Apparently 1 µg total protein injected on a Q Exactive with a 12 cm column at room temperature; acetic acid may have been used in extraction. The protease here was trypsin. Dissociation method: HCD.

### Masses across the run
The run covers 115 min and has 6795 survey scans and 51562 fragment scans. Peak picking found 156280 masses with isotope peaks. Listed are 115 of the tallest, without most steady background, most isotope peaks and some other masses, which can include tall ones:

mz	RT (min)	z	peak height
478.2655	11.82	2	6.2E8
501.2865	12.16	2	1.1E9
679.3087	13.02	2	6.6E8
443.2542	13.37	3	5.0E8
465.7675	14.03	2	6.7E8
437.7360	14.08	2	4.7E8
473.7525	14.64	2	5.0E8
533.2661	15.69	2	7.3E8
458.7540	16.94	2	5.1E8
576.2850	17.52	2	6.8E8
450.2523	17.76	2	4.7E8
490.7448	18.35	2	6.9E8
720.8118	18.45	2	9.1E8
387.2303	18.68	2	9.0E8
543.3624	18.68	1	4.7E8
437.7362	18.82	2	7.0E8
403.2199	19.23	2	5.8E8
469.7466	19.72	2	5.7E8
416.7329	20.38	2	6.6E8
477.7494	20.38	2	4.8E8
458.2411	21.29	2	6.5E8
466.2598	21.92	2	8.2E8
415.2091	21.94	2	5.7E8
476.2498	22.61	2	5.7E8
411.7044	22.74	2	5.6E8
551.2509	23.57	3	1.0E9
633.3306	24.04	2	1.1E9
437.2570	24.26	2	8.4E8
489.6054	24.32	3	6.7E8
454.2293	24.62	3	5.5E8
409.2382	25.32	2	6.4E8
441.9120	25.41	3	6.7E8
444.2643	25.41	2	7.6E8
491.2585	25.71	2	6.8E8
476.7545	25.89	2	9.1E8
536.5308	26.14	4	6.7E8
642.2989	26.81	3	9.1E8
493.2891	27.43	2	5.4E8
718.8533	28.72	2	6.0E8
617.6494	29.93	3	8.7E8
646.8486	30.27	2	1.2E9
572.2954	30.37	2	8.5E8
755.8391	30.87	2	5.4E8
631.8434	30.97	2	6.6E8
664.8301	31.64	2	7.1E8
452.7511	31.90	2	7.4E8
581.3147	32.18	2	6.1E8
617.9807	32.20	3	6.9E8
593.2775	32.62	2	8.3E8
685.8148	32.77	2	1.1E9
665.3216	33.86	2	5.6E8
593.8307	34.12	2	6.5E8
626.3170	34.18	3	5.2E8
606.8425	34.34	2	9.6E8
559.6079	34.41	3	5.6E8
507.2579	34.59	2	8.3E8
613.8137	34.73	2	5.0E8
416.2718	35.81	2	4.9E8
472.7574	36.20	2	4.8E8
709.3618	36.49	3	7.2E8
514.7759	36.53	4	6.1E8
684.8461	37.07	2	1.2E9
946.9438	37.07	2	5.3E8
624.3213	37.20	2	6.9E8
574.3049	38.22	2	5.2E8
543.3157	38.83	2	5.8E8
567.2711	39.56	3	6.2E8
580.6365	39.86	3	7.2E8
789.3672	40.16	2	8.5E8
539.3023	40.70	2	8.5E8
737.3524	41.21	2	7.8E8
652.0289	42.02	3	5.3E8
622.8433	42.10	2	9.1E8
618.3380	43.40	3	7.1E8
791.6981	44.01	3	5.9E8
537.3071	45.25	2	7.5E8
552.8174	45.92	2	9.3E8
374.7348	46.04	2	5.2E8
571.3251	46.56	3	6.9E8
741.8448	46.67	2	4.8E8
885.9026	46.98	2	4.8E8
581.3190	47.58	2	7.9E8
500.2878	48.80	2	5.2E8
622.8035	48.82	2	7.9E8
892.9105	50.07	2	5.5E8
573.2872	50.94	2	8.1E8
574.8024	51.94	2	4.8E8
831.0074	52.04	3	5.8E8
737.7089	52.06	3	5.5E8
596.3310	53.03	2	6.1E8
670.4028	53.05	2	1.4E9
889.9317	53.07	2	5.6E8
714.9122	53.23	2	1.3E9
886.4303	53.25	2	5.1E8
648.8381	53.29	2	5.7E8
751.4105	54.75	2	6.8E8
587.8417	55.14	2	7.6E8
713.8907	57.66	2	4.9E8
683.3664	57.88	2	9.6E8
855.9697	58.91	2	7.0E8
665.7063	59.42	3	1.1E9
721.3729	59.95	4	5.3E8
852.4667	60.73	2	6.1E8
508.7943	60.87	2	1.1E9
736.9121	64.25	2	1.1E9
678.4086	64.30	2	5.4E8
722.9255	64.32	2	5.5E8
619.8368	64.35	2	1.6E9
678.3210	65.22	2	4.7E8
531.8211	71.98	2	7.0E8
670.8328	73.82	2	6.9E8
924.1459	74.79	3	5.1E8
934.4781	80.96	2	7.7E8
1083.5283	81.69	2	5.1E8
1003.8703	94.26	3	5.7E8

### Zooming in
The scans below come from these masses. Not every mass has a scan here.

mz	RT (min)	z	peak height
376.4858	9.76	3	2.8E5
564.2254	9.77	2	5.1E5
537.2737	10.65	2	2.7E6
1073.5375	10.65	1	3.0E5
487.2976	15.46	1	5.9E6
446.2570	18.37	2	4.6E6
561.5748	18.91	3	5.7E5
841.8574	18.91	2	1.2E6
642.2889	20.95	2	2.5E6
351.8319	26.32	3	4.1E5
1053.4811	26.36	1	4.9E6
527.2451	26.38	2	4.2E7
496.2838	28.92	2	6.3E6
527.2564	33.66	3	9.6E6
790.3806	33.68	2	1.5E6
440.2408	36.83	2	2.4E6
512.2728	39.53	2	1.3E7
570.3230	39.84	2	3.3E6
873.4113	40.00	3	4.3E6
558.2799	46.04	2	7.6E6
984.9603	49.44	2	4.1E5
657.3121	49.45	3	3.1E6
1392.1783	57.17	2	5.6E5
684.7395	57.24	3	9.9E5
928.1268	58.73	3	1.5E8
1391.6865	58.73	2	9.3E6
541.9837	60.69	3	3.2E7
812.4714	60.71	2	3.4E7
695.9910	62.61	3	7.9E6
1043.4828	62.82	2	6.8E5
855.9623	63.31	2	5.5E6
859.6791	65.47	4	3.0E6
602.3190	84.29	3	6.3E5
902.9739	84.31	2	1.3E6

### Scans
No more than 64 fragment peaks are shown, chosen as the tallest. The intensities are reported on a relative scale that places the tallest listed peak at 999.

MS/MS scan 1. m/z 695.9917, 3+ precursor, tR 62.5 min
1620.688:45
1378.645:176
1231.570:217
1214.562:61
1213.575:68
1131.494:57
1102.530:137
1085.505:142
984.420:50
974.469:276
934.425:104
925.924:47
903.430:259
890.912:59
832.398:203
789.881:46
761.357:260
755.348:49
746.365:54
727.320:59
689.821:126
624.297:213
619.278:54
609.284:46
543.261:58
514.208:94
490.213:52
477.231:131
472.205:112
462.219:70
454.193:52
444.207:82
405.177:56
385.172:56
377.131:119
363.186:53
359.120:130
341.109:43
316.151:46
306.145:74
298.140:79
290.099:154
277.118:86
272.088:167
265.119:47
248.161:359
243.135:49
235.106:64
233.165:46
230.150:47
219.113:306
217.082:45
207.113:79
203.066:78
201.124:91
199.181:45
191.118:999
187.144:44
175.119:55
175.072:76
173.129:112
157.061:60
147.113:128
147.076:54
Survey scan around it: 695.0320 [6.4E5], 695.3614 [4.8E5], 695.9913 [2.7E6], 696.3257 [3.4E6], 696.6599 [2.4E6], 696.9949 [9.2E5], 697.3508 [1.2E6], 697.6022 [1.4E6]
Fragment annotation:
- 147.113: y1 +K
- 248.161: y2 +T
- 363.186: y3 +D
- 477.231: y4 +N
- 624.297: y5 +F
- 761.357: y6 +H
- 832.398: y7 +A
- 903.430: y8 +A
- 974.469: y9 +A
- 1102.530: y10 +Q
- 1231.570: y11 +E
- 1378.645: y12 +F
- 689.821: y12^2
- 746.365: y13^2 +L
- 789.881: y14^2 +S
- 890.912: y16^2 +SD
- 934.425: y17^2 +S
- 219.113: b2 +AF
- 306.145: b3 +S
- 984.420: b9
- 230.150: y2-H2O
- 1085.505: y10-NH3
- 543.261: y10-NH3^2
- 925.924: y17-NH3^2
- 191.118: a2
- 147.076: int(SS-CO)
- 157.061: int(SS-H2O)
- 173.129: int(SL-CO)
- 175.072: int(SS)
- 201.124: int(SL)
- 203.066: int(SD)
- 207.113: int(FS-CO)
- 217.082: int(DT)
- 235.106: int(FS)
- 272.088: int(SSD-H2O)
- 277.118: int(FE)
- 290.099: int(SSD)
- 298.140: int(DSL-H2O)
- 316.151: int(DSL)
- 377.131: int(SSDS)
- 405.177: int(FEQ)
- 514.208: int(HFND)
Best hit: AFSSDSLFEQAAAHFNDTK
Assignment confidence: confident, 99%

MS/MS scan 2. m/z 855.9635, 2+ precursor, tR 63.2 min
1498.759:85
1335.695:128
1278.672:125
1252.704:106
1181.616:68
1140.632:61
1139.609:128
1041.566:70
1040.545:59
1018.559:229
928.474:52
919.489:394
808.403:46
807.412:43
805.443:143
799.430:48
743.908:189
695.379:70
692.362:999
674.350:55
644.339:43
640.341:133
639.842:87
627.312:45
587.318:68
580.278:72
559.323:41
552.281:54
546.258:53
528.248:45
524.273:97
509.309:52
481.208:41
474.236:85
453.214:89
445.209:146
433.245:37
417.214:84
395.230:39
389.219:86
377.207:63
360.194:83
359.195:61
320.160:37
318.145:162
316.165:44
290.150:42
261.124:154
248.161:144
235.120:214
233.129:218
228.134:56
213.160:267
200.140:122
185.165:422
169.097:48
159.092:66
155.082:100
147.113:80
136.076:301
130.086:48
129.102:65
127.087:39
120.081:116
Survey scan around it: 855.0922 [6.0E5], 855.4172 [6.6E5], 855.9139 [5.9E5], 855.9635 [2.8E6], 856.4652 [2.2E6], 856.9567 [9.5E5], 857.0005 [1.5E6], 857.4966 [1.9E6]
Fragment annotation:
- 147.113: y1 +K
- 248.161: y2 +T
- 377.207: y3 +E
- 524.273: y4 +F
- 692.362: y6 +PA
- 805.443: y7 +I
- 919.489: y8 +N
- 1018.559: y9 +V
- 1181.616: y10 +Y
- 1278.672: y11 +P
- 639.842: y11^2
- 1335.695: y12 +G
- 1498.759: y13 +Y
- 213.160: b2 +VI
- 433.245: b4 +YG
- 129.102: y1-H2O
- 130.086: y1-NH3
- 359.195: y3-H2O
- 674.350: y6-H2O
- 185.165: a2
- 127.087: int(GP-CO)
- 155.082: int(GP)
- 169.097: int(PA)
- 200.140: int(NI-CO)
- 228.134: int(NI)
- 233.129: int(PY-CO)
- 261.124: int(PY)
- 316.165: int(PAF)
- 318.145: int(YGP)
- 360.194: int(PYV)
- 417.214: int(GPYV)
- 445.209: int(PAFE)
- 474.236: int(PYVN)
- 481.208: int(YGPY)
- 546.258: int(PAFET)
- 587.318: int(PYVNI)
- 120.081: Imm-F
- 136.076: Imm-Y
- 640.341: y11^2 isotope
Best hit: VIYGPYVNIPAFETK
Assignment confidence: confident, 99%

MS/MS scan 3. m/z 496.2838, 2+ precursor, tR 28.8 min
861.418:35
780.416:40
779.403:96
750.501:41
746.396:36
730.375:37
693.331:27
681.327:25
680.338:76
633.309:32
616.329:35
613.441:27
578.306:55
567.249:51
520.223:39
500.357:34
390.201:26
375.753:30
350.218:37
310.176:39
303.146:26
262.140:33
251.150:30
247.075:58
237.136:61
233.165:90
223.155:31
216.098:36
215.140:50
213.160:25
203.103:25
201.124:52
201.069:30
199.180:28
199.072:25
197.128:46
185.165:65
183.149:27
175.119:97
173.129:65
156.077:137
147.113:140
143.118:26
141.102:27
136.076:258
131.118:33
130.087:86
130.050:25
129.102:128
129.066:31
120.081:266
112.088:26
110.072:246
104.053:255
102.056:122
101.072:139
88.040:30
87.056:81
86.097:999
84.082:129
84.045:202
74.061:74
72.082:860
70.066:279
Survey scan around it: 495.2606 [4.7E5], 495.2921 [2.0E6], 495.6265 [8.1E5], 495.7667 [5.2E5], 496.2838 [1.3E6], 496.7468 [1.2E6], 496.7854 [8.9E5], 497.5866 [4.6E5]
Fragment annotation: none made
Best hit: no confident match

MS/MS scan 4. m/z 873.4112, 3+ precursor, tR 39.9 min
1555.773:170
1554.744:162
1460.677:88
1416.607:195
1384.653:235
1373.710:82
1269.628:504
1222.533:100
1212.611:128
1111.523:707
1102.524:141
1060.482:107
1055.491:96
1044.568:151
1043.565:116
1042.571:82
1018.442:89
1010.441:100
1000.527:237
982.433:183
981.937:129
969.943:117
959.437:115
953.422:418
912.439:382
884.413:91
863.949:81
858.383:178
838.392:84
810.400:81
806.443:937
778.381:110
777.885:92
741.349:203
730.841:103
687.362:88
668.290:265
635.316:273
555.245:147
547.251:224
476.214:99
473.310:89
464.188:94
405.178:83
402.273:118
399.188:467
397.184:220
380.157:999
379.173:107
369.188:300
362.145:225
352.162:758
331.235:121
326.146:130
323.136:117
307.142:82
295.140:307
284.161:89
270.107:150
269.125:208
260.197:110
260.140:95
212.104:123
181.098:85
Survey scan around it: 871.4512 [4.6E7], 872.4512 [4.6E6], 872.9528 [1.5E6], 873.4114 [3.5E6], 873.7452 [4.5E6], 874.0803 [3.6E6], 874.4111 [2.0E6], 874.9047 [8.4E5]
Fragment annotation:
- 260.197: y2 +IK
- 331.235: y3 +A
- 402.273: y4 +A
- 473.310: y5 +A
- 806.443: y8 +P[+15.9949]GY
- 1000.527: y10 +GH
- 1212.611: y12 +PD
- 1269.628: y13 +G
- 635.316: y13^2
- 1384.653: y14 +D
- 1554.744: y16 +GL
- 777.885: y16^2
- 912.439: y19^2 +GPD
- 969.943: y20^2 +D
- 1111.523: y23^2 +P[+15.9949]GL
- 269.125: b3 +GPN
- 326.146: b4 +G
- 397.184: b5 +A
- 1102.524: y23-H2O^2
- 379.173: b5-H2O
- 380.157: b5-NH3
- 369.188: a5
- 212.104: int(PN)
- 270.107: int(DGP)
- 284.161: int(P[+15.9949]GL)
- 399.188: int(P[+15.9949]GLD)
- 405.178: int(P[+15.9949]GYA)
- 476.214: int(P[+15.9949]GYAA)
- 547.251: int(P[+15.9949]GYAAA)
- 555.245: int(PDGLDG)
- 778.381: y16^2 isotope
Best hit: GPNGAP[+15.9949]GLDGPDGLDGPDGHP[+15.9949]GYAAAIK
Assignment confidence: likely, 70%
Lower-ranked matches: another sequence or form [unlikely, 30%]

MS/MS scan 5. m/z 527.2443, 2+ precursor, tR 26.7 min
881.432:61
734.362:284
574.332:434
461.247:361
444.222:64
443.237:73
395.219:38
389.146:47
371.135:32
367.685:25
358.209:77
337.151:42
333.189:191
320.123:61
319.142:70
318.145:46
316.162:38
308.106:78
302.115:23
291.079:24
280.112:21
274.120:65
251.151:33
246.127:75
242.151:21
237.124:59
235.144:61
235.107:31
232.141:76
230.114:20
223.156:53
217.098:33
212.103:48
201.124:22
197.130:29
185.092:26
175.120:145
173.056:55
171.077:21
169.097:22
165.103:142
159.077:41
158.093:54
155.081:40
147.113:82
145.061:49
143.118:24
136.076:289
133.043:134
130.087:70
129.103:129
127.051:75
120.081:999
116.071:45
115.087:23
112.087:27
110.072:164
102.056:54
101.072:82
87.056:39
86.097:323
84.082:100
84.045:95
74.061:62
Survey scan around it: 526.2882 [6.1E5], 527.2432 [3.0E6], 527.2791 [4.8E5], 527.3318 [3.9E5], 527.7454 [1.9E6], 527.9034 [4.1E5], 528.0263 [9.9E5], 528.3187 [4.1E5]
Fragment annotation:
- 175.120: y1 +R
- 232.141: y2 +G
- 333.189: y3 +T
- 461.247: y4 +Q
- 574.332: y5 +I
- 734.362: y6 +C[+57.0215]
- 367.685: y6^2
- 881.432: y7 +F
- 173.056: b2 +GD
- 320.123: b3 +F
- 158.093: y1-NH3
- 316.162: y3-NH3
- 443.237: y4-H2O
- 444.222: y4-NH3
- 302.115: b3-H2O
- 145.061: a2
- 159.077: int(TG)
- 212.103: int(QT-H2O)
- 230.114: int(QT)
- 242.151: int(IQ)
- 246.127: int(C[+57.0215]I-CO)
- 274.120: int(C[+57.0215]I)
- 280.112: int(FC[+57.0215]-CO)
- 308.106: int(FC[+57.0215])
- 74.061: Imm-T
- 84.045: Imm-Q-NH3
- 86.097: Imm-L/I
- 101.072: Imm-Q
- 112.087: Imm-R-NH3
- 120.081: Imm-F
- 133.043: Imm-C(cam)
Best hit: GDFC[+57.0215]IQTGR
Assignment confidence: confident, 99%

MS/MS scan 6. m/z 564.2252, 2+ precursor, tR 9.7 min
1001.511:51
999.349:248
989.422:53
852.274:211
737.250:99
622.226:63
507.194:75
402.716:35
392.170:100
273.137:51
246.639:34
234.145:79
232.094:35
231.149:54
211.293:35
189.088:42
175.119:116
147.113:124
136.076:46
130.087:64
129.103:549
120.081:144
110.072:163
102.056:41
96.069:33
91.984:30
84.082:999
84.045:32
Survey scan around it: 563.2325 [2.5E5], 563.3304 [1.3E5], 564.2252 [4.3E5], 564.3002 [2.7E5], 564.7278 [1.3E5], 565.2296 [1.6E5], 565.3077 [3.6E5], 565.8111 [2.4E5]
Fragment annotation:
- 175.119: y1 +R
- 392.170: y3 +CN
- 507.194: y4 +D
- 622.226: y5 +D
- 737.250: y6 +D
- 852.274: y7 +D
- 999.349: y8 +F
- 84.082: Imm-K-NH3
- 120.081: Imm-F
Best hit: KFDDDDCNR
Assignment confidence: confident, 99%

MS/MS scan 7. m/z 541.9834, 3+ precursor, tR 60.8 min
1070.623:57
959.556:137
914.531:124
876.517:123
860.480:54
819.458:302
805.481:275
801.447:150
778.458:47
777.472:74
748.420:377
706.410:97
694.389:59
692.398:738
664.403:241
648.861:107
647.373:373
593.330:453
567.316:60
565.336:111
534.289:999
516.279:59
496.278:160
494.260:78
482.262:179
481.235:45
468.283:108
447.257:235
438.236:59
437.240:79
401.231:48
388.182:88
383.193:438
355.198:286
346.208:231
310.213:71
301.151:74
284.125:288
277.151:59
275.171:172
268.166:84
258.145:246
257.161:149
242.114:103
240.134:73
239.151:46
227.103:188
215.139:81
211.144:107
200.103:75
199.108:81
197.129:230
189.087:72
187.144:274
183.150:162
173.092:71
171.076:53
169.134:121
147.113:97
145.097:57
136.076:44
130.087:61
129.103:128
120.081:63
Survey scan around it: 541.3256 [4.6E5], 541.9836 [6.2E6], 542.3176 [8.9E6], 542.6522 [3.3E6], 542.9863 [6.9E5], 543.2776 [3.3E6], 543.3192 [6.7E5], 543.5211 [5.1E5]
Fragment annotation:
- 147.113: y1 +K
- 275.171: y2 +Q
- 346.208: y3 +A
- 447.257: y4 +T
- 534.289: y5 +S
- 647.373: y6 +I
- 748.420: y7 +T
- 819.458: y8 +A
- 197.129: b2 +VP
- 310.213: b3 +L
- 593.330: b6 +PEG
- 692.398: b7 +V
- 805.481: b8 +I
- 876.517: b9 +A
- 129.103: y1-H2O
- 130.087: y1-NH3
- 257.161: y2-H2O
- 258.145: y2-NH3
- 516.279: y5-H2O
- 801.447: y8-H2O
- 401.231: y8-H2O^2
- 914.531: y9-H2O
- 1070.623: y11-H2O
- 648.861: y13-H2O^2
- 959.556: b10-H2O
- 169.134: a2
- 565.336: a6
- 664.403: a7
- 145.097: int(AT-CO)
- 171.076: int(ST-H2O)
- 173.092: int(AT)
- 183.150: int(PL-CO)
- 187.144: int(TI-CO)
- 189.087: int(ST)
- 199.108: int(PE-CO)
- 200.103: int(AQ)
- 211.144: int(PL)
- 215.139: int(TI)
- 227.103: int(PE)
- 284.125: int(PEG)
- 301.151: int(TAQ)
- 383.193: int(PEGV)
- 388.182: int(STAQ)
- 437.240: int(PLPE)
- 494.260: int(PLPEG)
- 496.278: int(PEGVI)
- 567.316: int(PEGVIA)
Best hit: VPLPEGVIATISTAQK
Assignment confidence: confident, 99%

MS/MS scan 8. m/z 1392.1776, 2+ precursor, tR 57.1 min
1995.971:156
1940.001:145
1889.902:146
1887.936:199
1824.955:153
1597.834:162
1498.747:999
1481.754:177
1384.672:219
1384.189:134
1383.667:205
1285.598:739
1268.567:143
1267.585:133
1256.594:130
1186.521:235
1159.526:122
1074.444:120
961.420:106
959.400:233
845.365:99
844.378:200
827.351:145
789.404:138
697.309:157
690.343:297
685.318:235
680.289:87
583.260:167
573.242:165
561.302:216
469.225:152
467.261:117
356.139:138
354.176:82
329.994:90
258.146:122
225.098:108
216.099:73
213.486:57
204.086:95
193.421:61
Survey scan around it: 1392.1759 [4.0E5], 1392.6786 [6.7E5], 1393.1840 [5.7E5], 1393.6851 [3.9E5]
Fragment annotation:
- 561.302: y5
- 690.343: y6 +E
- 789.404: y7 +V
- 1498.747: y13
- 1597.834: y14 +V
- 1824.955: y16 +NI
- 1940.001: y17 +N[+0.9840]
- 225.098: b2 +HS
- 356.139: b3 +M
- 469.225: b4 +L
- 583.260: b5 +N
- 697.309: b6 +N
- 844.378: b7 +F
- 959.400: b8 +N[+0.9840]
- 1186.521: b10 +NI
- 1285.598: b11 +V
- 258.146: y2-NH3
- 1256.594: y11-NH3
- 1384.672: y12-NH3
- 680.289: b6-NH3
- 827.351: b7-NH3
- 1267.585: b11-H2O
- 1268.567: b11-NH3
- 1383.667: prec-NH3^2
- 216.099: int(NT)
- 354.176: int(PQQ)
- 467.261: int(PQQL)
Best hit: HSMLNNFN[+0.9840]NIVPQQLNEVENTAQK
Assignment confidence: probable, 95%

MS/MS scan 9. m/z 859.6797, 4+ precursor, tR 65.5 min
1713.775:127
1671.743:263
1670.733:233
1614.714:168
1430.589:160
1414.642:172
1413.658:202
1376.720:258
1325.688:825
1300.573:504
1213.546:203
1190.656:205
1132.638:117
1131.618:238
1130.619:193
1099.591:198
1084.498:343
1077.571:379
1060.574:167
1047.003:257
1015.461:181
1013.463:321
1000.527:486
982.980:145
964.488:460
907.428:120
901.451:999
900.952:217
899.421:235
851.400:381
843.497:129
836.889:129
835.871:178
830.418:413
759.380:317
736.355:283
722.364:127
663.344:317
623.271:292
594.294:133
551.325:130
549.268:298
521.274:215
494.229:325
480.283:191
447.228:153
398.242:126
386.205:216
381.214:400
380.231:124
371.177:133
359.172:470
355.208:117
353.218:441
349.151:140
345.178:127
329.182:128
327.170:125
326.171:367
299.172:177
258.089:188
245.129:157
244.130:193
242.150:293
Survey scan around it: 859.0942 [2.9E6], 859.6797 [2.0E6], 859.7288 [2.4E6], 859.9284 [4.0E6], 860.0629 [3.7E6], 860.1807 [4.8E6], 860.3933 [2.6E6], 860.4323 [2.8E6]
Fragment annotation:
- 355.208: y3 +AHK
- 759.380: y6 +FQE
- 830.418: y7 +A
- 901.451: y8 +A
- 1000.527: y9 +V
- 1099.591: y10 +V
- 1325.688: y12 +PE
- 663.344: y12^2
- 242.150: b2 +QL
- 299.172: b3 +G
- 398.242: b4 +V
- 594.294: y5-H2O
- 380.231: b4-H2O
- 381.214: b4-NH3
- 480.283: b5-NH3
- 551.325: b6-NH3
- 900.952: b19-H2O^2
- 982.980: b20-NH3^2
- 1047.003: b21-H2O^2
- 326.171: int(PEV)
Best hit: QLGVVAIDVAGSAHGADEQYEPEVVAAFQEAHK
Assignment confidence: probable, 90%
Likely also present: SLQGYPFNPC[+57.0215]LSEANYLEMESK (3+), giving b3 329.182, b4 386.205, y4 494.229, b5 549.268, y5 623.271, y6 736.355, y7 899.421, b8 907.428, y8 1013.463, y9 1084.498, y10 1213.546, y11 1300.573, y12 1413.658

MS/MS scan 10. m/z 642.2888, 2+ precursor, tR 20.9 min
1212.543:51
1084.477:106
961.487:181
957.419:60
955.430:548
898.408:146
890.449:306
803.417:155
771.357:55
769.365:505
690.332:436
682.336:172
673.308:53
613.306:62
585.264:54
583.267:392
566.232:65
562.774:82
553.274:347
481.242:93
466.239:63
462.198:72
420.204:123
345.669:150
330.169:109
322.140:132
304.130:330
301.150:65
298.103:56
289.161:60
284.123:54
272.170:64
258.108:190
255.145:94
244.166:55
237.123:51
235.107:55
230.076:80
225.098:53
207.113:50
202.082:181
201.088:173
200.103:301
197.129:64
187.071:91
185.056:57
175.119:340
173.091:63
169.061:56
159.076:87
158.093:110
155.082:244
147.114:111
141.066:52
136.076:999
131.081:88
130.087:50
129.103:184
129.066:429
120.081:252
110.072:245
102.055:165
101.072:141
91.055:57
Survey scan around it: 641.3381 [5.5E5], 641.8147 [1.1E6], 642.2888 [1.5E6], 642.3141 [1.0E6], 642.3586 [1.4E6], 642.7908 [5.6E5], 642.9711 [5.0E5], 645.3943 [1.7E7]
Fragment annotation:
- 175.119: y1 +R
- 289.161: y2 +N
- 420.204: y3 +M
- 583.267: y4 +Y
- 682.336: y5 +V
- 769.365: y6 +S
- 898.408: y7 +E
- 955.430: y8 +G
- 1084.477: y9 +E
- 1212.543: y11 +GA
- 129.066: b2 +AG
- 200.103: b3 +A
- 158.093: y1-NH3
- 101.072: a2
- 159.076: int(EG-CO)
- 169.061: int(EG-H2O)
- 173.091: int(AE-CO)
- 187.071: int(EG)
- 201.088: int(AE)
- 258.108: int(GAE)
- 102.055: Imm-E
- 136.076: Imm-Y
Best hit: AGAEGESVYMNR
Assignment confidence: confident, 99%

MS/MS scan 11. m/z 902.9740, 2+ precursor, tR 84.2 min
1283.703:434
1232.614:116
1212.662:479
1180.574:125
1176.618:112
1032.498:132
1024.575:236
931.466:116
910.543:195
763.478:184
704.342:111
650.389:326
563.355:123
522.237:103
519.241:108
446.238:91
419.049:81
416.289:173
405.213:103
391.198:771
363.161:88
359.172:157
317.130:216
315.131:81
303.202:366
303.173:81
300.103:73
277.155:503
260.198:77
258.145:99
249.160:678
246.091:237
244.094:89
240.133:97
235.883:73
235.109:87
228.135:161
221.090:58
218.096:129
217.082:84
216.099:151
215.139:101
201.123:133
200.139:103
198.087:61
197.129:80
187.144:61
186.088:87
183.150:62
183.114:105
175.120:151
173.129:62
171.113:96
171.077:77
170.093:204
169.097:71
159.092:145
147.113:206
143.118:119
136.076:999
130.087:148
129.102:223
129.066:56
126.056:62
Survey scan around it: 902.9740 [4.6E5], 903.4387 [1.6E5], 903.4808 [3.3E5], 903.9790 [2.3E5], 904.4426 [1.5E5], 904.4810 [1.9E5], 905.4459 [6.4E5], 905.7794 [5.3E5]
Fragment annotation:
- 147.113: y1 +K
- 303.202: y3 +GV
- 416.289: y4 +I
- 563.355: y5 +F
- 650.389: y6 +S
- 763.478: y7 +L
- 910.543: y8 +F
- 1024.575: y9 +N
- 1212.662: y11 +ST
- 1283.703: y12 +A
- 277.155: b2 +YL
- 391.198: b3 +N
- 522.237: b4 +M
- 129.102: y1-H2O
- 130.087: y1-NH3
- 249.160: a2
- 143.118: int(IG-CO)
- 171.113: int(IG)
- 173.129: int(LS-CO)
- 183.114: int(LS-H2O)
- 198.087: int(TN-H2O)
- 200.139: int(LN-CO)
- 201.123: int(LS)
- 216.099: int(TN)
- 218.096: int(NM-CO)
- 228.135: int(LN)
- 235.109: int(SF)
- 246.091: int(NM)
- 317.130: int(NMA)
- 405.213: int(SFIG)
- 136.076: Imm-Y
Best hit: YLNMASTNFLSFIGVK
Assignment confidence: confident, 99%

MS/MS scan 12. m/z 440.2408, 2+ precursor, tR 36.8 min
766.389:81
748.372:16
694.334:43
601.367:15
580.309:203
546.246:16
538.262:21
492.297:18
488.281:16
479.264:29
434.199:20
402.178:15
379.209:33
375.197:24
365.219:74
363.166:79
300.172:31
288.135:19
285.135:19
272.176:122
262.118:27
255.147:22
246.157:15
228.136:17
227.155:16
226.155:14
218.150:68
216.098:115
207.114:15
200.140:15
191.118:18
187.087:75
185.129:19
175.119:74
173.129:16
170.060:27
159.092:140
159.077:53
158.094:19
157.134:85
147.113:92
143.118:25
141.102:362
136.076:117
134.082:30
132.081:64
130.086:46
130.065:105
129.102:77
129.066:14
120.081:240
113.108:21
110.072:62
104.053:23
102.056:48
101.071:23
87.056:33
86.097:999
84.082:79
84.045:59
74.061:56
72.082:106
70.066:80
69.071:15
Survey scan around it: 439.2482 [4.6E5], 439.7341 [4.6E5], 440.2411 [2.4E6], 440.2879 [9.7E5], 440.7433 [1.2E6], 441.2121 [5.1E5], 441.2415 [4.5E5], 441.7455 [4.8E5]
Fragment annotation:
- 147.113: y1 +K
- 218.150: y2 +A
- 365.219: y3 +F
- 479.264: y4 +N
- 580.309: y5 +T
- 766.389: y6 +W
- 300.172: b2 +LW
- 129.102: y1-H2O
- 130.086: y1-NH3
- 200.140: y2-H2O
- 748.372: y6-H2O
- 272.176: a2
- 216.098: int(TN)
- 262.118: int(NF)
- 288.135: int(WT)
- 363.166: int(TNF)
- 402.178: int(WTN)
- 74.061: Imm-T
- 84.082: Imm-K-NH3
- 86.097: Imm-L/I
- 87.056: Imm-N
- 120.081: Imm-F
- 159.092: Imm-W
Best hit: LWTNFAK
Assignment confidence: confident, 99%

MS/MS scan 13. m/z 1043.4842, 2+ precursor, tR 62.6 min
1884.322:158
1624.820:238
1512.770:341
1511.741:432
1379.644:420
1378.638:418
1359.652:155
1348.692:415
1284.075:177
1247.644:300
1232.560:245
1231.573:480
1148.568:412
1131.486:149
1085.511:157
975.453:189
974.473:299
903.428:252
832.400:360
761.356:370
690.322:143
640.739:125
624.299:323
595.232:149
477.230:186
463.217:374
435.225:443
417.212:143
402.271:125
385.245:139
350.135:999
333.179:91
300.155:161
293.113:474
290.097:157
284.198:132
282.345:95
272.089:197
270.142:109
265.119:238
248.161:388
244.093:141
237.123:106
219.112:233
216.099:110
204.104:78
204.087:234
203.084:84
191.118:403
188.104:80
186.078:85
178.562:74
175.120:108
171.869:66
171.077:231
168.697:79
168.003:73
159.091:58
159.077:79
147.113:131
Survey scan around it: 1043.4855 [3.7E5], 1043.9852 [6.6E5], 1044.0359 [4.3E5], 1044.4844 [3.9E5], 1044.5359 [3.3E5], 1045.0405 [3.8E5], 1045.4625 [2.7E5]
The same neutral mass as scan 1, in a different charge state and at about the same time. Shared peaks include scan 1's y4, y5, y6, y7, y8, y9, y11 and y12.
Fragment annotation:
- 147.113: y1 +K
- 248.161: y2 +T
- 477.230: y4 +ND
- 624.299: y5 +F
- 761.356: y6 +H
- 832.400: y7 +A
- 903.428: y8 +A
- 974.473: y9 +A
- 1231.573: y11 +EQ
- 1378.638: y12 +F
- 219.112: b2 +AF
- 595.232: b6
- 1085.511: y10-NH3
- 191.118: a2
- 272.089: int(SSD-H2O)
- 290.097: int(SSD)
- 1379.644: y12 isotope
Best hit: AFSSDSLFEQAAAHFNDTK
Assignment confidence: confident, 99%
Likely also present: YEGILYTVDTNDSTIALAK (2+), giving b2 293.113, b3 350.135, y4 402.271, b4 463.217, y12 1247.644, y13 1348.692

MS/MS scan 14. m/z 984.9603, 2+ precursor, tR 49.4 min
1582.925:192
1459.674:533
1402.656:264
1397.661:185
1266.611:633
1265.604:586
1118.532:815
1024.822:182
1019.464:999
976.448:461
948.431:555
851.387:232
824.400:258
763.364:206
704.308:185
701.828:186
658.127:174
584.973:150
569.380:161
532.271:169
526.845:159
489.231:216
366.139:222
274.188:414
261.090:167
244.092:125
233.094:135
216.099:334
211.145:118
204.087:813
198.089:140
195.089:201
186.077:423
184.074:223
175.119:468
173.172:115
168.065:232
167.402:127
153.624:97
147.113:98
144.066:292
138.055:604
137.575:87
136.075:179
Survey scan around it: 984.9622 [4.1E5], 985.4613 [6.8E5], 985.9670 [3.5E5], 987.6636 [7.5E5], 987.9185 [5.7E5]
Fragment annotation:
- 175.119: y1 +R
- 274.188: y2 +V
- 532.271: y4 +EE
- 948.431: y8
- 1019.464: y9 +A
- 1118.532: y10 +V
- 1265.604: y11 +F
- 1402.656: y12 +H
- 701.828: y12^2
- 1459.674: y13 +G
- 216.099: b2 +NT
- 704.308: b6
- 851.387: b7 +F
- 198.089: b2-H2O
- 976.448: prec-NH3^2
- 195.089: int(GH)
- 1266.611: y11 isotope
Best hit: NTFFGHFVAGETEEEVR
Assignment confidence: confident, 99%

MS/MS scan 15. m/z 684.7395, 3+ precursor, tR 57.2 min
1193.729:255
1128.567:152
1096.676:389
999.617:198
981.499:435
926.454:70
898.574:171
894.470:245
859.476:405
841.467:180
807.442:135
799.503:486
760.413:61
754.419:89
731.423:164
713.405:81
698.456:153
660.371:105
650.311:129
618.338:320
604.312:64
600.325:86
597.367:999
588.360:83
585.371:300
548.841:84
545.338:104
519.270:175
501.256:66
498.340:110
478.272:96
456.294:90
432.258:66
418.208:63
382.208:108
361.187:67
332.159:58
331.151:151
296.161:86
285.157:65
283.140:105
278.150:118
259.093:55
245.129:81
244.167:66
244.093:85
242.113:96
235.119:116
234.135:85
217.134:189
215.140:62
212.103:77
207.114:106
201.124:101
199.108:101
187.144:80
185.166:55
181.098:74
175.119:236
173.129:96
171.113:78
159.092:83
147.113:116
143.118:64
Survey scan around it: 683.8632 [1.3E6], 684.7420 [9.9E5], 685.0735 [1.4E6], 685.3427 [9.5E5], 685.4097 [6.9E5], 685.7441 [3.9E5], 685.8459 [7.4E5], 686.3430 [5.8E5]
Fragment annotation:
- 175.119: y1 +R
- 498.340: y4 +PLI
- 585.371: y5 +S
- 698.456: y6 +I
- 799.503: y7 +T
- 898.574: y8 +V
- 999.617: y9 +T
- 1096.676: y10 +P
- 548.841: y10^2
- 1193.729: y11 +P
- 597.367: y11^2
- 235.119: b2 +HP
- 519.270: b5 +NAV
- 618.338: b6 +V
- 731.423: b7 +L
- 859.476: b8 +Q
- 588.360: y11-H2O^2
- 331.151: b3-H2O
- 501.256: b5-H2O
- 600.325: b6-H2O
- 713.405: b7-H2O
- 841.467: b8-H2O
- 143.118: int(AV-CO)
- 171.113: int(AV)
- 173.129: int(TV-CO)
- 181.098: int(PT-H2O)
- 187.144: int(TI-CO)
- 199.108: int(PT)
- 201.124: int(TV)
- 212.103: int(PN)
- 215.140: int(TI)
- 278.150: int(PPT-H2O)
- 283.140: int(PNA)
- 285.157: int(NAV)
- 296.161: int(PPT)
- 382.208: int(PNAV)
Best hit: HPNAVVLQPPTVTISPLIR
Assignment confidence: confident, 99%

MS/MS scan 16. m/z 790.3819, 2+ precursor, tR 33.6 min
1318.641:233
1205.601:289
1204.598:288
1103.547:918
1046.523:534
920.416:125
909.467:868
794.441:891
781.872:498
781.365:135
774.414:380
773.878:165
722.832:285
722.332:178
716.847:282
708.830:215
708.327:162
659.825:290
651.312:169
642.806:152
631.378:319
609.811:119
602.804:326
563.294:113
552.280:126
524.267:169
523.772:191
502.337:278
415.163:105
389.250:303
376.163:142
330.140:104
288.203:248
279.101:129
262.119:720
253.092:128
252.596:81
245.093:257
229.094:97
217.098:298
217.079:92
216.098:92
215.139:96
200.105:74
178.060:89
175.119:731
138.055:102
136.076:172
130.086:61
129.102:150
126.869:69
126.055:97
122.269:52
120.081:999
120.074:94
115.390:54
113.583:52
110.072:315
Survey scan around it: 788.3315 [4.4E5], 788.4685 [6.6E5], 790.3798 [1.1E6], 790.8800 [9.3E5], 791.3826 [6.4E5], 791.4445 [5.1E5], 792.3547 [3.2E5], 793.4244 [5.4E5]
Fragment annotation:
- 175.119: y1 +R
- 288.203: y2 +L
- 389.250: y3 +T
- 502.337: y4 +I
- 631.378: y5 +E
- 794.441: y6 +Y
- 909.467: y7 +D
- 1046.523: y8 +H
- 523.772: y8^2
- 1103.547: y9 +G
- 552.280: y9^2
- 1204.598: y10 +T
- 602.804: y10^2
- 1318.641: y11 +N
- 659.825: y11^2
- 716.847: y12^2 +N
- 262.119: b2 +FN
- 376.163: b3 +N
- 651.312: y11-NH3^2
- 708.327: y12-NH3^2
- 245.093: b2-NH3
- 781.872: prec-NH3^2
- 215.139: int(IT)
- 216.098: int(NT)
- 229.094: int(NN)
- 253.092: int(HD)
- 330.140: int(NNT)
- 110.072: Imm-H
- 120.081: Imm-F
- 136.076: Imm-Y
- 708.830: y12-NH3^2 isotope
- 1205.601: y10 isotope
Best hit: FNNTGHDYEITLR
Assignment confidence: confident, 99%

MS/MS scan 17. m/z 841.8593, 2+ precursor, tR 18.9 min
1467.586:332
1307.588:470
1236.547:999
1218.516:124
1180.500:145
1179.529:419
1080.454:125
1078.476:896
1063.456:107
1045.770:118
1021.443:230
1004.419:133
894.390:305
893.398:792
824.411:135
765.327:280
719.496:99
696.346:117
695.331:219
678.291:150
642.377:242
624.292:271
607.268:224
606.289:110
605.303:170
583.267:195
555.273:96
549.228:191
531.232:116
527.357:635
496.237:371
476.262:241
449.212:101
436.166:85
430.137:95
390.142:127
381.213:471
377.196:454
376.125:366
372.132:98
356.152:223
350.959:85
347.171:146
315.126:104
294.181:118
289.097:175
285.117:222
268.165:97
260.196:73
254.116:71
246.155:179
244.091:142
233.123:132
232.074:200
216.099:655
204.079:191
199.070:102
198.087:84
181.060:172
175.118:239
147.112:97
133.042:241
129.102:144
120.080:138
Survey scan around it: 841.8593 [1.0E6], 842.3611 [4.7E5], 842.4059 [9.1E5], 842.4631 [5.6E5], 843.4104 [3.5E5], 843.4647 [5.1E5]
Fragment annotation:
- 175.118: y1 +R
- 246.155: y2 +A
- 377.196: y3 +M
- 476.262: y4 +V
- 605.303: y5 +E
- 765.327: y6 +C[+57.0215]
- 893.398: y8 +GA
- 1021.443: y9 +Q
- 1078.476: y10 +G
- 1179.529: y11 +T
- 1236.547: y12 +G
- 1307.588: y13 +A
- 1467.586: y14 +C[+57.0215]
- 216.099: b2 +SQ
- 376.125: b3 +C[+57.0215]
- 1004.419: y9-NH3
- 531.232: y10-NH3^2
- 1218.516: y12-H2O
- 198.087: b2-H2O
- 199.070: b2-NH3
- 430.137: b4-NH3
- 204.079: int(C[+57.0215]A-CO)
- 232.074: int(C[+57.0215]A)
- 289.097: int(QC[+57.0215])
- 390.142: int(C[+57.0215]AGT)
- 133.042: Imm-C(cam)
Best hit: SQC[+57.0215]AGTGQGAC[+57.0215]EVMAR
Assignment confidence: confident, 99%

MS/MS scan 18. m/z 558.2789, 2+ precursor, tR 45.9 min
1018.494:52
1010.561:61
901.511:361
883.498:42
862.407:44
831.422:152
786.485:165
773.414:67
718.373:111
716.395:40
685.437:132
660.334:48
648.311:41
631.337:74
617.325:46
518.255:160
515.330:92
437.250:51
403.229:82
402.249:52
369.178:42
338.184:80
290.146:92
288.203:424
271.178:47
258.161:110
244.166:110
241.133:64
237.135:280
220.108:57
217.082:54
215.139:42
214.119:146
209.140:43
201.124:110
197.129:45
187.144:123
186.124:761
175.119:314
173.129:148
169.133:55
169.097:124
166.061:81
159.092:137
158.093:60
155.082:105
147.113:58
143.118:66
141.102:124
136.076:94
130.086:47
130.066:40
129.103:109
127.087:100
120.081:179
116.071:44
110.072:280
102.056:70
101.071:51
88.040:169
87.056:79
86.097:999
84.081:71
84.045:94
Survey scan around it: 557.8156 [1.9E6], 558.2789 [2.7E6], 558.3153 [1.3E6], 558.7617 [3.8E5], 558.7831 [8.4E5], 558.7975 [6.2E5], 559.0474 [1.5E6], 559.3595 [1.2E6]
Fragment annotation:
- 175.119: y1 +R
- 403.229: y3 +VE
- 648.311: y5 +MN
- 862.407: y7 +DV
- 1018.494: y9 +GV
- 155.082: b2 +PG
- 369.178: b4 +VD
- 158.093: y1-NH3
- 127.087: a2
- 84.045: Imm-E-H2O
- 87.056: Imm-N
- 88.040: Imm-D
- 102.056: Imm-E
Best hit: PGVDVMNVER
Assignment confidence: probable, 90%

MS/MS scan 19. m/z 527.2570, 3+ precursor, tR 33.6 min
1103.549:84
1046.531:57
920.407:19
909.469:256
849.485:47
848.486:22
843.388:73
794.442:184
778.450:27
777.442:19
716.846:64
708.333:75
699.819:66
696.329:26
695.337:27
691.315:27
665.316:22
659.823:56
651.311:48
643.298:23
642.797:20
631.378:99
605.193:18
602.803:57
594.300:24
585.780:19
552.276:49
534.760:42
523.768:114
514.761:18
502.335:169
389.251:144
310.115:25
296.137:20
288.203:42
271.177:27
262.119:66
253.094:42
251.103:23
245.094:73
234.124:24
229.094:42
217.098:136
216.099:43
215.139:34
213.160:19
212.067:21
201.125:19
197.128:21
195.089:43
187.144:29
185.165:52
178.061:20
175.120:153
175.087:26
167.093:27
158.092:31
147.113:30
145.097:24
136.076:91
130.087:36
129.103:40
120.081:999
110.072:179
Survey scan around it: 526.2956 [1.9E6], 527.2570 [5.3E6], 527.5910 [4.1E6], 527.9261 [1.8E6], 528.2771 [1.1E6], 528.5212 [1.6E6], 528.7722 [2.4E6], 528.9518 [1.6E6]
Same neutral mass as scan 16, at another charge and at about the same time. The peaks in common include that scan's y7, y8, y8^2, y9, y9^2, y10^2, y11^2 and y12^2.
Fragment annotation:
- 175.120: y1 +R
- 288.203: y2 +L
- 389.251: y3 +T
- 502.335: y4 +I
- 631.378: y5 +E
- 794.442: y6 +Y
- 909.469: y7 +D
- 1046.531: y8 +H
- 523.768: y8^2
- 1103.549: y9 +G
- 552.276: y9^2
- 602.803: y10^2 +T
- 659.823: y11^2 +N
- 716.846: y12^2 +N
- 262.119: b2 +FN
- 158.092: y1-NH3
- 271.177: y2-NH3
- 514.761: y8-H2O^2
- 651.311: y11-NH3^2
- 708.333: y12-NH3^2
- 245.094: b2-NH3
- 234.124: a2
- 167.093: int(GH-CO)
- 187.144: int(IT-CO)
- 195.089: int(GH)
- 197.128: int(IT-H2O)
- 215.139: int(IT)
- 216.099: int(NT)
- 229.094: int(NN)
- 253.094: int(HD)
- 296.137: int(TGH)
- 310.115: int(GHD)
- 110.072: Imm-H
- 120.081: Imm-F
- 136.076: Imm-Y
Best hit: FNNTGHDYEITLR
Assignment confidence: confident, 99%

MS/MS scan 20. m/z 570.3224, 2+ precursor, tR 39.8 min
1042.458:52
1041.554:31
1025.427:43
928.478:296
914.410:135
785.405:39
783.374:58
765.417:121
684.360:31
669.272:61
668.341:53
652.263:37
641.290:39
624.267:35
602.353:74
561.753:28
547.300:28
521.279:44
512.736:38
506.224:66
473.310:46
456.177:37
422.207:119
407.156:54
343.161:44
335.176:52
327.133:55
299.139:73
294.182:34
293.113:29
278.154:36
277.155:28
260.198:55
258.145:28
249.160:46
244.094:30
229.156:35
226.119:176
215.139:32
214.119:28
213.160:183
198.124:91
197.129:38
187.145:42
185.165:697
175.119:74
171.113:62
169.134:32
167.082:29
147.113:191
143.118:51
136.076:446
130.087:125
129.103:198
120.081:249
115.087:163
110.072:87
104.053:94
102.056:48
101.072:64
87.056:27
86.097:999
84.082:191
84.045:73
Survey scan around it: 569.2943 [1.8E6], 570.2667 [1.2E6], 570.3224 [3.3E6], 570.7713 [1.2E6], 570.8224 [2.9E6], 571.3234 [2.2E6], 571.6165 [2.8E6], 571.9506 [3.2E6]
Fragment annotation:
- 175.119: y1 +R
- 547.300: y4 +QMI
- 684.360: y5 +H
- 785.405: y6 +T
- 171.113: b2 +VA
- 143.118: a2
- 84.045: Imm-Q-NH3
- 86.097: Imm-L/I
- 101.072: Imm-Q
- 104.053: Imm-M
- 110.072: Imm-H
Best hit: VAALTHQMIR
Assignment confidence: possible, 55%
Lower-ranked matches: another sequence or form [possible, 45%]

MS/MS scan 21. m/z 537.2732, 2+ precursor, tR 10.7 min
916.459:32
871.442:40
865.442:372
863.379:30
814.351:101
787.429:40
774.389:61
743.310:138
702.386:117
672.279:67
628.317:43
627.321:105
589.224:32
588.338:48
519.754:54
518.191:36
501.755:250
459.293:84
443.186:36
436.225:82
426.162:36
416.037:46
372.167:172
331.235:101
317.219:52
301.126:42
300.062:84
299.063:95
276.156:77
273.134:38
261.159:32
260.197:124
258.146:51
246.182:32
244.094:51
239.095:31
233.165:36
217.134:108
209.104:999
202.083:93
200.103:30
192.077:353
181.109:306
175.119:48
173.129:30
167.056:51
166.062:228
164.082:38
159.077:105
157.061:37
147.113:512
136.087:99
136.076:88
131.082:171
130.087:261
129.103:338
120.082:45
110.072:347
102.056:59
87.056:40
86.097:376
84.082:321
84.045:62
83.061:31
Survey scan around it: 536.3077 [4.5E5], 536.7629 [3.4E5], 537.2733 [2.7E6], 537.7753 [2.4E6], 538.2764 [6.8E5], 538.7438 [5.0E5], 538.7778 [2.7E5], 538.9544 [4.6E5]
Fragment annotation:
- 147.113: y1 +K
- 260.197: y2 +L
- 331.235: y3 +A
- 459.293: y5 +GA
- 588.338: y6 +E
- 702.386: y7 +N
- 865.442: y8 +Y
- 501.755: y9^2 +H
- 209.104: b2 +AH
- 372.167: b3 +Y
- 672.279: b6 +NEG
- 743.310: b7 +A
- 814.351: b8 +A
- 129.103: y1-H2O
- 130.087: y1-NH3
- 181.109: a2
- 200.103: int(GAA)
- 244.094: int(NE)
- 84.045: Imm-E-H2O
- 84.082: Imm-K-NH3
- 86.097: Imm-L/I
- 87.056: Imm-N
- 102.056: Imm-E
- 110.072: Imm-H
- 136.076: Imm-Y
Best hit: AHYNEGAALK
Assignment confidence: confident, 99%

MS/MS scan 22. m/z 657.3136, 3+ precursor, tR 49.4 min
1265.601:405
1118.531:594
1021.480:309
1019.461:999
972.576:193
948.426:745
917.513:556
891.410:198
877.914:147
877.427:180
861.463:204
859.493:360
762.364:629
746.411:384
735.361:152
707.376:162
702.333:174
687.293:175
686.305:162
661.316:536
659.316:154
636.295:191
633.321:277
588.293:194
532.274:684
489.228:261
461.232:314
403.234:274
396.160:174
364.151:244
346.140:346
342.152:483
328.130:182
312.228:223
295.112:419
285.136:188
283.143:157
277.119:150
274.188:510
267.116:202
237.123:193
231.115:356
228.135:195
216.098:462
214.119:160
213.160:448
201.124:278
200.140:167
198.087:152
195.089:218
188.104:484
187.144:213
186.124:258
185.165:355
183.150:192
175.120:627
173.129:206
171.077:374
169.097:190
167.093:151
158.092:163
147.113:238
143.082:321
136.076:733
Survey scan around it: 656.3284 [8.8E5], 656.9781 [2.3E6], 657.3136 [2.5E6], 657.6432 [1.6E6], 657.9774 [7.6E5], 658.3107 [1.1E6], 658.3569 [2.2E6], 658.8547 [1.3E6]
Fragment annotation:
- 175.120: y1 +R
- 274.188: y2 +V
- 403.234: y3 +E
- 532.274: y4 +E
- 661.316: y5 +E
- 762.364: y6 +T
- 891.410: y7 +E
- 948.426: y8 +G
- 1019.461: y9 +A
- 1118.531: y10 +V
- 1265.601: y11 +F
- 216.098: b2 +NT
- 1021.480: b9
- 158.092: y1-NH3
- 198.087: b2-H2O
- 346.140: b3-NH3
- 686.305: b6-H2O
- 687.293: b6-NH3
- 188.104: a2
- 167.093: int(GH-CO)
- 195.089: int(GH)
- 228.135: int(VAG)
- 285.136: int(HF)
- 489.228: int(FFGH)
Best hit: NTFFGHFVAGETEEEVR picked at isotope +1
Assignment confidence: confident, 99%

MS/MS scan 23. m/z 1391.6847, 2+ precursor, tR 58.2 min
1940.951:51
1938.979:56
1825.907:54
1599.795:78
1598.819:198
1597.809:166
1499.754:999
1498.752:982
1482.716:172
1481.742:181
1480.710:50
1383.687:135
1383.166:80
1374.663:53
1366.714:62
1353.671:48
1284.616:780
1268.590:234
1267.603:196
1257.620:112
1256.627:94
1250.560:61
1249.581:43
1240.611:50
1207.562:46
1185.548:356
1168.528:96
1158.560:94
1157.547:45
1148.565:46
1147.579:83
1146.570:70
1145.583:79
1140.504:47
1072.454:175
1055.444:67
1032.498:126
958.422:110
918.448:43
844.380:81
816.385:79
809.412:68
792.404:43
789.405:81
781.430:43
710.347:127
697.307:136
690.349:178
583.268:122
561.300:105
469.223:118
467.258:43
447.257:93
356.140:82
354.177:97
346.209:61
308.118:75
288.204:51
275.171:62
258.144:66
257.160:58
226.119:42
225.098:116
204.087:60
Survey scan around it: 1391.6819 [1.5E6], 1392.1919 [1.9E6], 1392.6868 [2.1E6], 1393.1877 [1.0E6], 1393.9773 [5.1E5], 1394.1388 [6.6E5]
Against scan 8, this peptide measures about 0.99 Da lighter. Shared peaks include scan 8's b5, b6, b7, y5, y6, y7, y13 and y14. Moved by the same mass: that scan's b8 to 958.422, b10 to 1185.548, b11 to 1284.616, y17 to 1938.979.
Fragment annotation:
- 275.171: y2 +QK
- 346.209: y3 +A
- 447.257: y4 +T
- 561.300: y5 +N
- 690.349: y6 +E
- 789.405: y7 +V
- 918.448: y8 +E
- 1032.498: y9 +N
- 1145.583: y10 +L
- 1498.752: y13 +PQQ
- 1597.809: y14 +V
- 1938.979: y17 +NNI
- 225.098: b2 +HS
- 356.140: b3 +M
- 469.223: b4 +L
- 583.268: b5 +N
- 697.307: b6 +N
- 844.380: b7 +F
- 958.422: b8 +N
- 1072.454: b9 +N
- 1185.548: b10 +I
- 1284.616: b11 +V
- 257.160: y2-H2O
- 258.144: y2-NH3
- 1256.627: y11-NH3
- 1383.687: y12-H2O
- 1481.742: y13-NH3
- 1148.565: y20-H2O^2
- 1055.444: b9-NH3
- 1168.528: b10-NH3
- 1267.603: b11-NH3
- 816.385: a7
- 1157.547: a10
- 1383.166: prec-NH3^2
- 226.119: int(PQ)
- 354.177: int(PQQ)
- 467.258: int(PQQL)
- 710.347: int(PQQLNE)
- 1257.620: y11-NH3 isotope
- 1499.754: y13 isotope
- 1598.819: y14 isotope
Best hit: HSMLNNFNNIVPQQLNEVENTAQK
Assignment confidence: confident, 99%

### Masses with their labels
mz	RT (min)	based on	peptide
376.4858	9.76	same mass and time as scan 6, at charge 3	KFDDDDCNR
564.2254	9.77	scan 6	KFDDDDCNR
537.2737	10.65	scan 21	AHYNEGAALK
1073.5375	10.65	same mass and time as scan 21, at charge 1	AHYNEGAALK
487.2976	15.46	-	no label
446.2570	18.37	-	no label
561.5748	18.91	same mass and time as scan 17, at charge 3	SQC[+57.0215]AGTGQGAC[+57.0215]EVMAR
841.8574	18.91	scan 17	SQC[+57.0215]AGTGQGAC[+57.0215]EVMAR
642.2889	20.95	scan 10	AGAEGESVYMNR
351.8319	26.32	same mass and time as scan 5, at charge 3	GDFC[+57.0215]IQTGR
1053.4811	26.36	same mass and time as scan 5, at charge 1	GDFC[+57.0215]IQTGR
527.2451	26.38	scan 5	GDFC[+57.0215]IQTGR
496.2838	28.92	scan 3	no label
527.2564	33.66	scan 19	FNNTGHDYEITLR
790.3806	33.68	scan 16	FNNTGHDYEITLR
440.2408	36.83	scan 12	LWTNFAK
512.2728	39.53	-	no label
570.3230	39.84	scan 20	VAALTHQMIR (uncertain)
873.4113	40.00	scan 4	GPNGAP[+15.9949]GLDGPDGLDGPDGHP[+15.9949]GYAAAIK (uncertain)
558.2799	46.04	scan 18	PGVDVMNVER
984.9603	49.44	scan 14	NTFFGHFVAGETEEEVR
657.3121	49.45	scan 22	NTFFGHFVAGETEEEVR picked at isotope +1
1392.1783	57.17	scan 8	HSMLNNFN[+0.9840]NIVPQQLNEVENTAQK
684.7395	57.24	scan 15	HPNAVVLQPPTVTISPLIR
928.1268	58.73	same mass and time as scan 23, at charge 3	HSMLNNFNNIVPQQLNEVENTAQK
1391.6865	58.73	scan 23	HSMLNNFNNIVPQQLNEVENTAQK
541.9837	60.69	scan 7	VPLPEGVIATISTAQK
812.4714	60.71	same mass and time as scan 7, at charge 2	VPLPEGVIATISTAQK
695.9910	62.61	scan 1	AFSSDSLFEQAAAHFNDTK
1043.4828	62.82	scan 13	AFSSDSLFEQAAAHFNDTK
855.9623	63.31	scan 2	VIYGPYVNIPAFETK
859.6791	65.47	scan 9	QLGVVAIDVAGSAHGADEQYEPEVVAAFQEAHK
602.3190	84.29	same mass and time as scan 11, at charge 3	YLNMASTNFLSFIGVK
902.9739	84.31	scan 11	YLNMASTNFLSFIGVK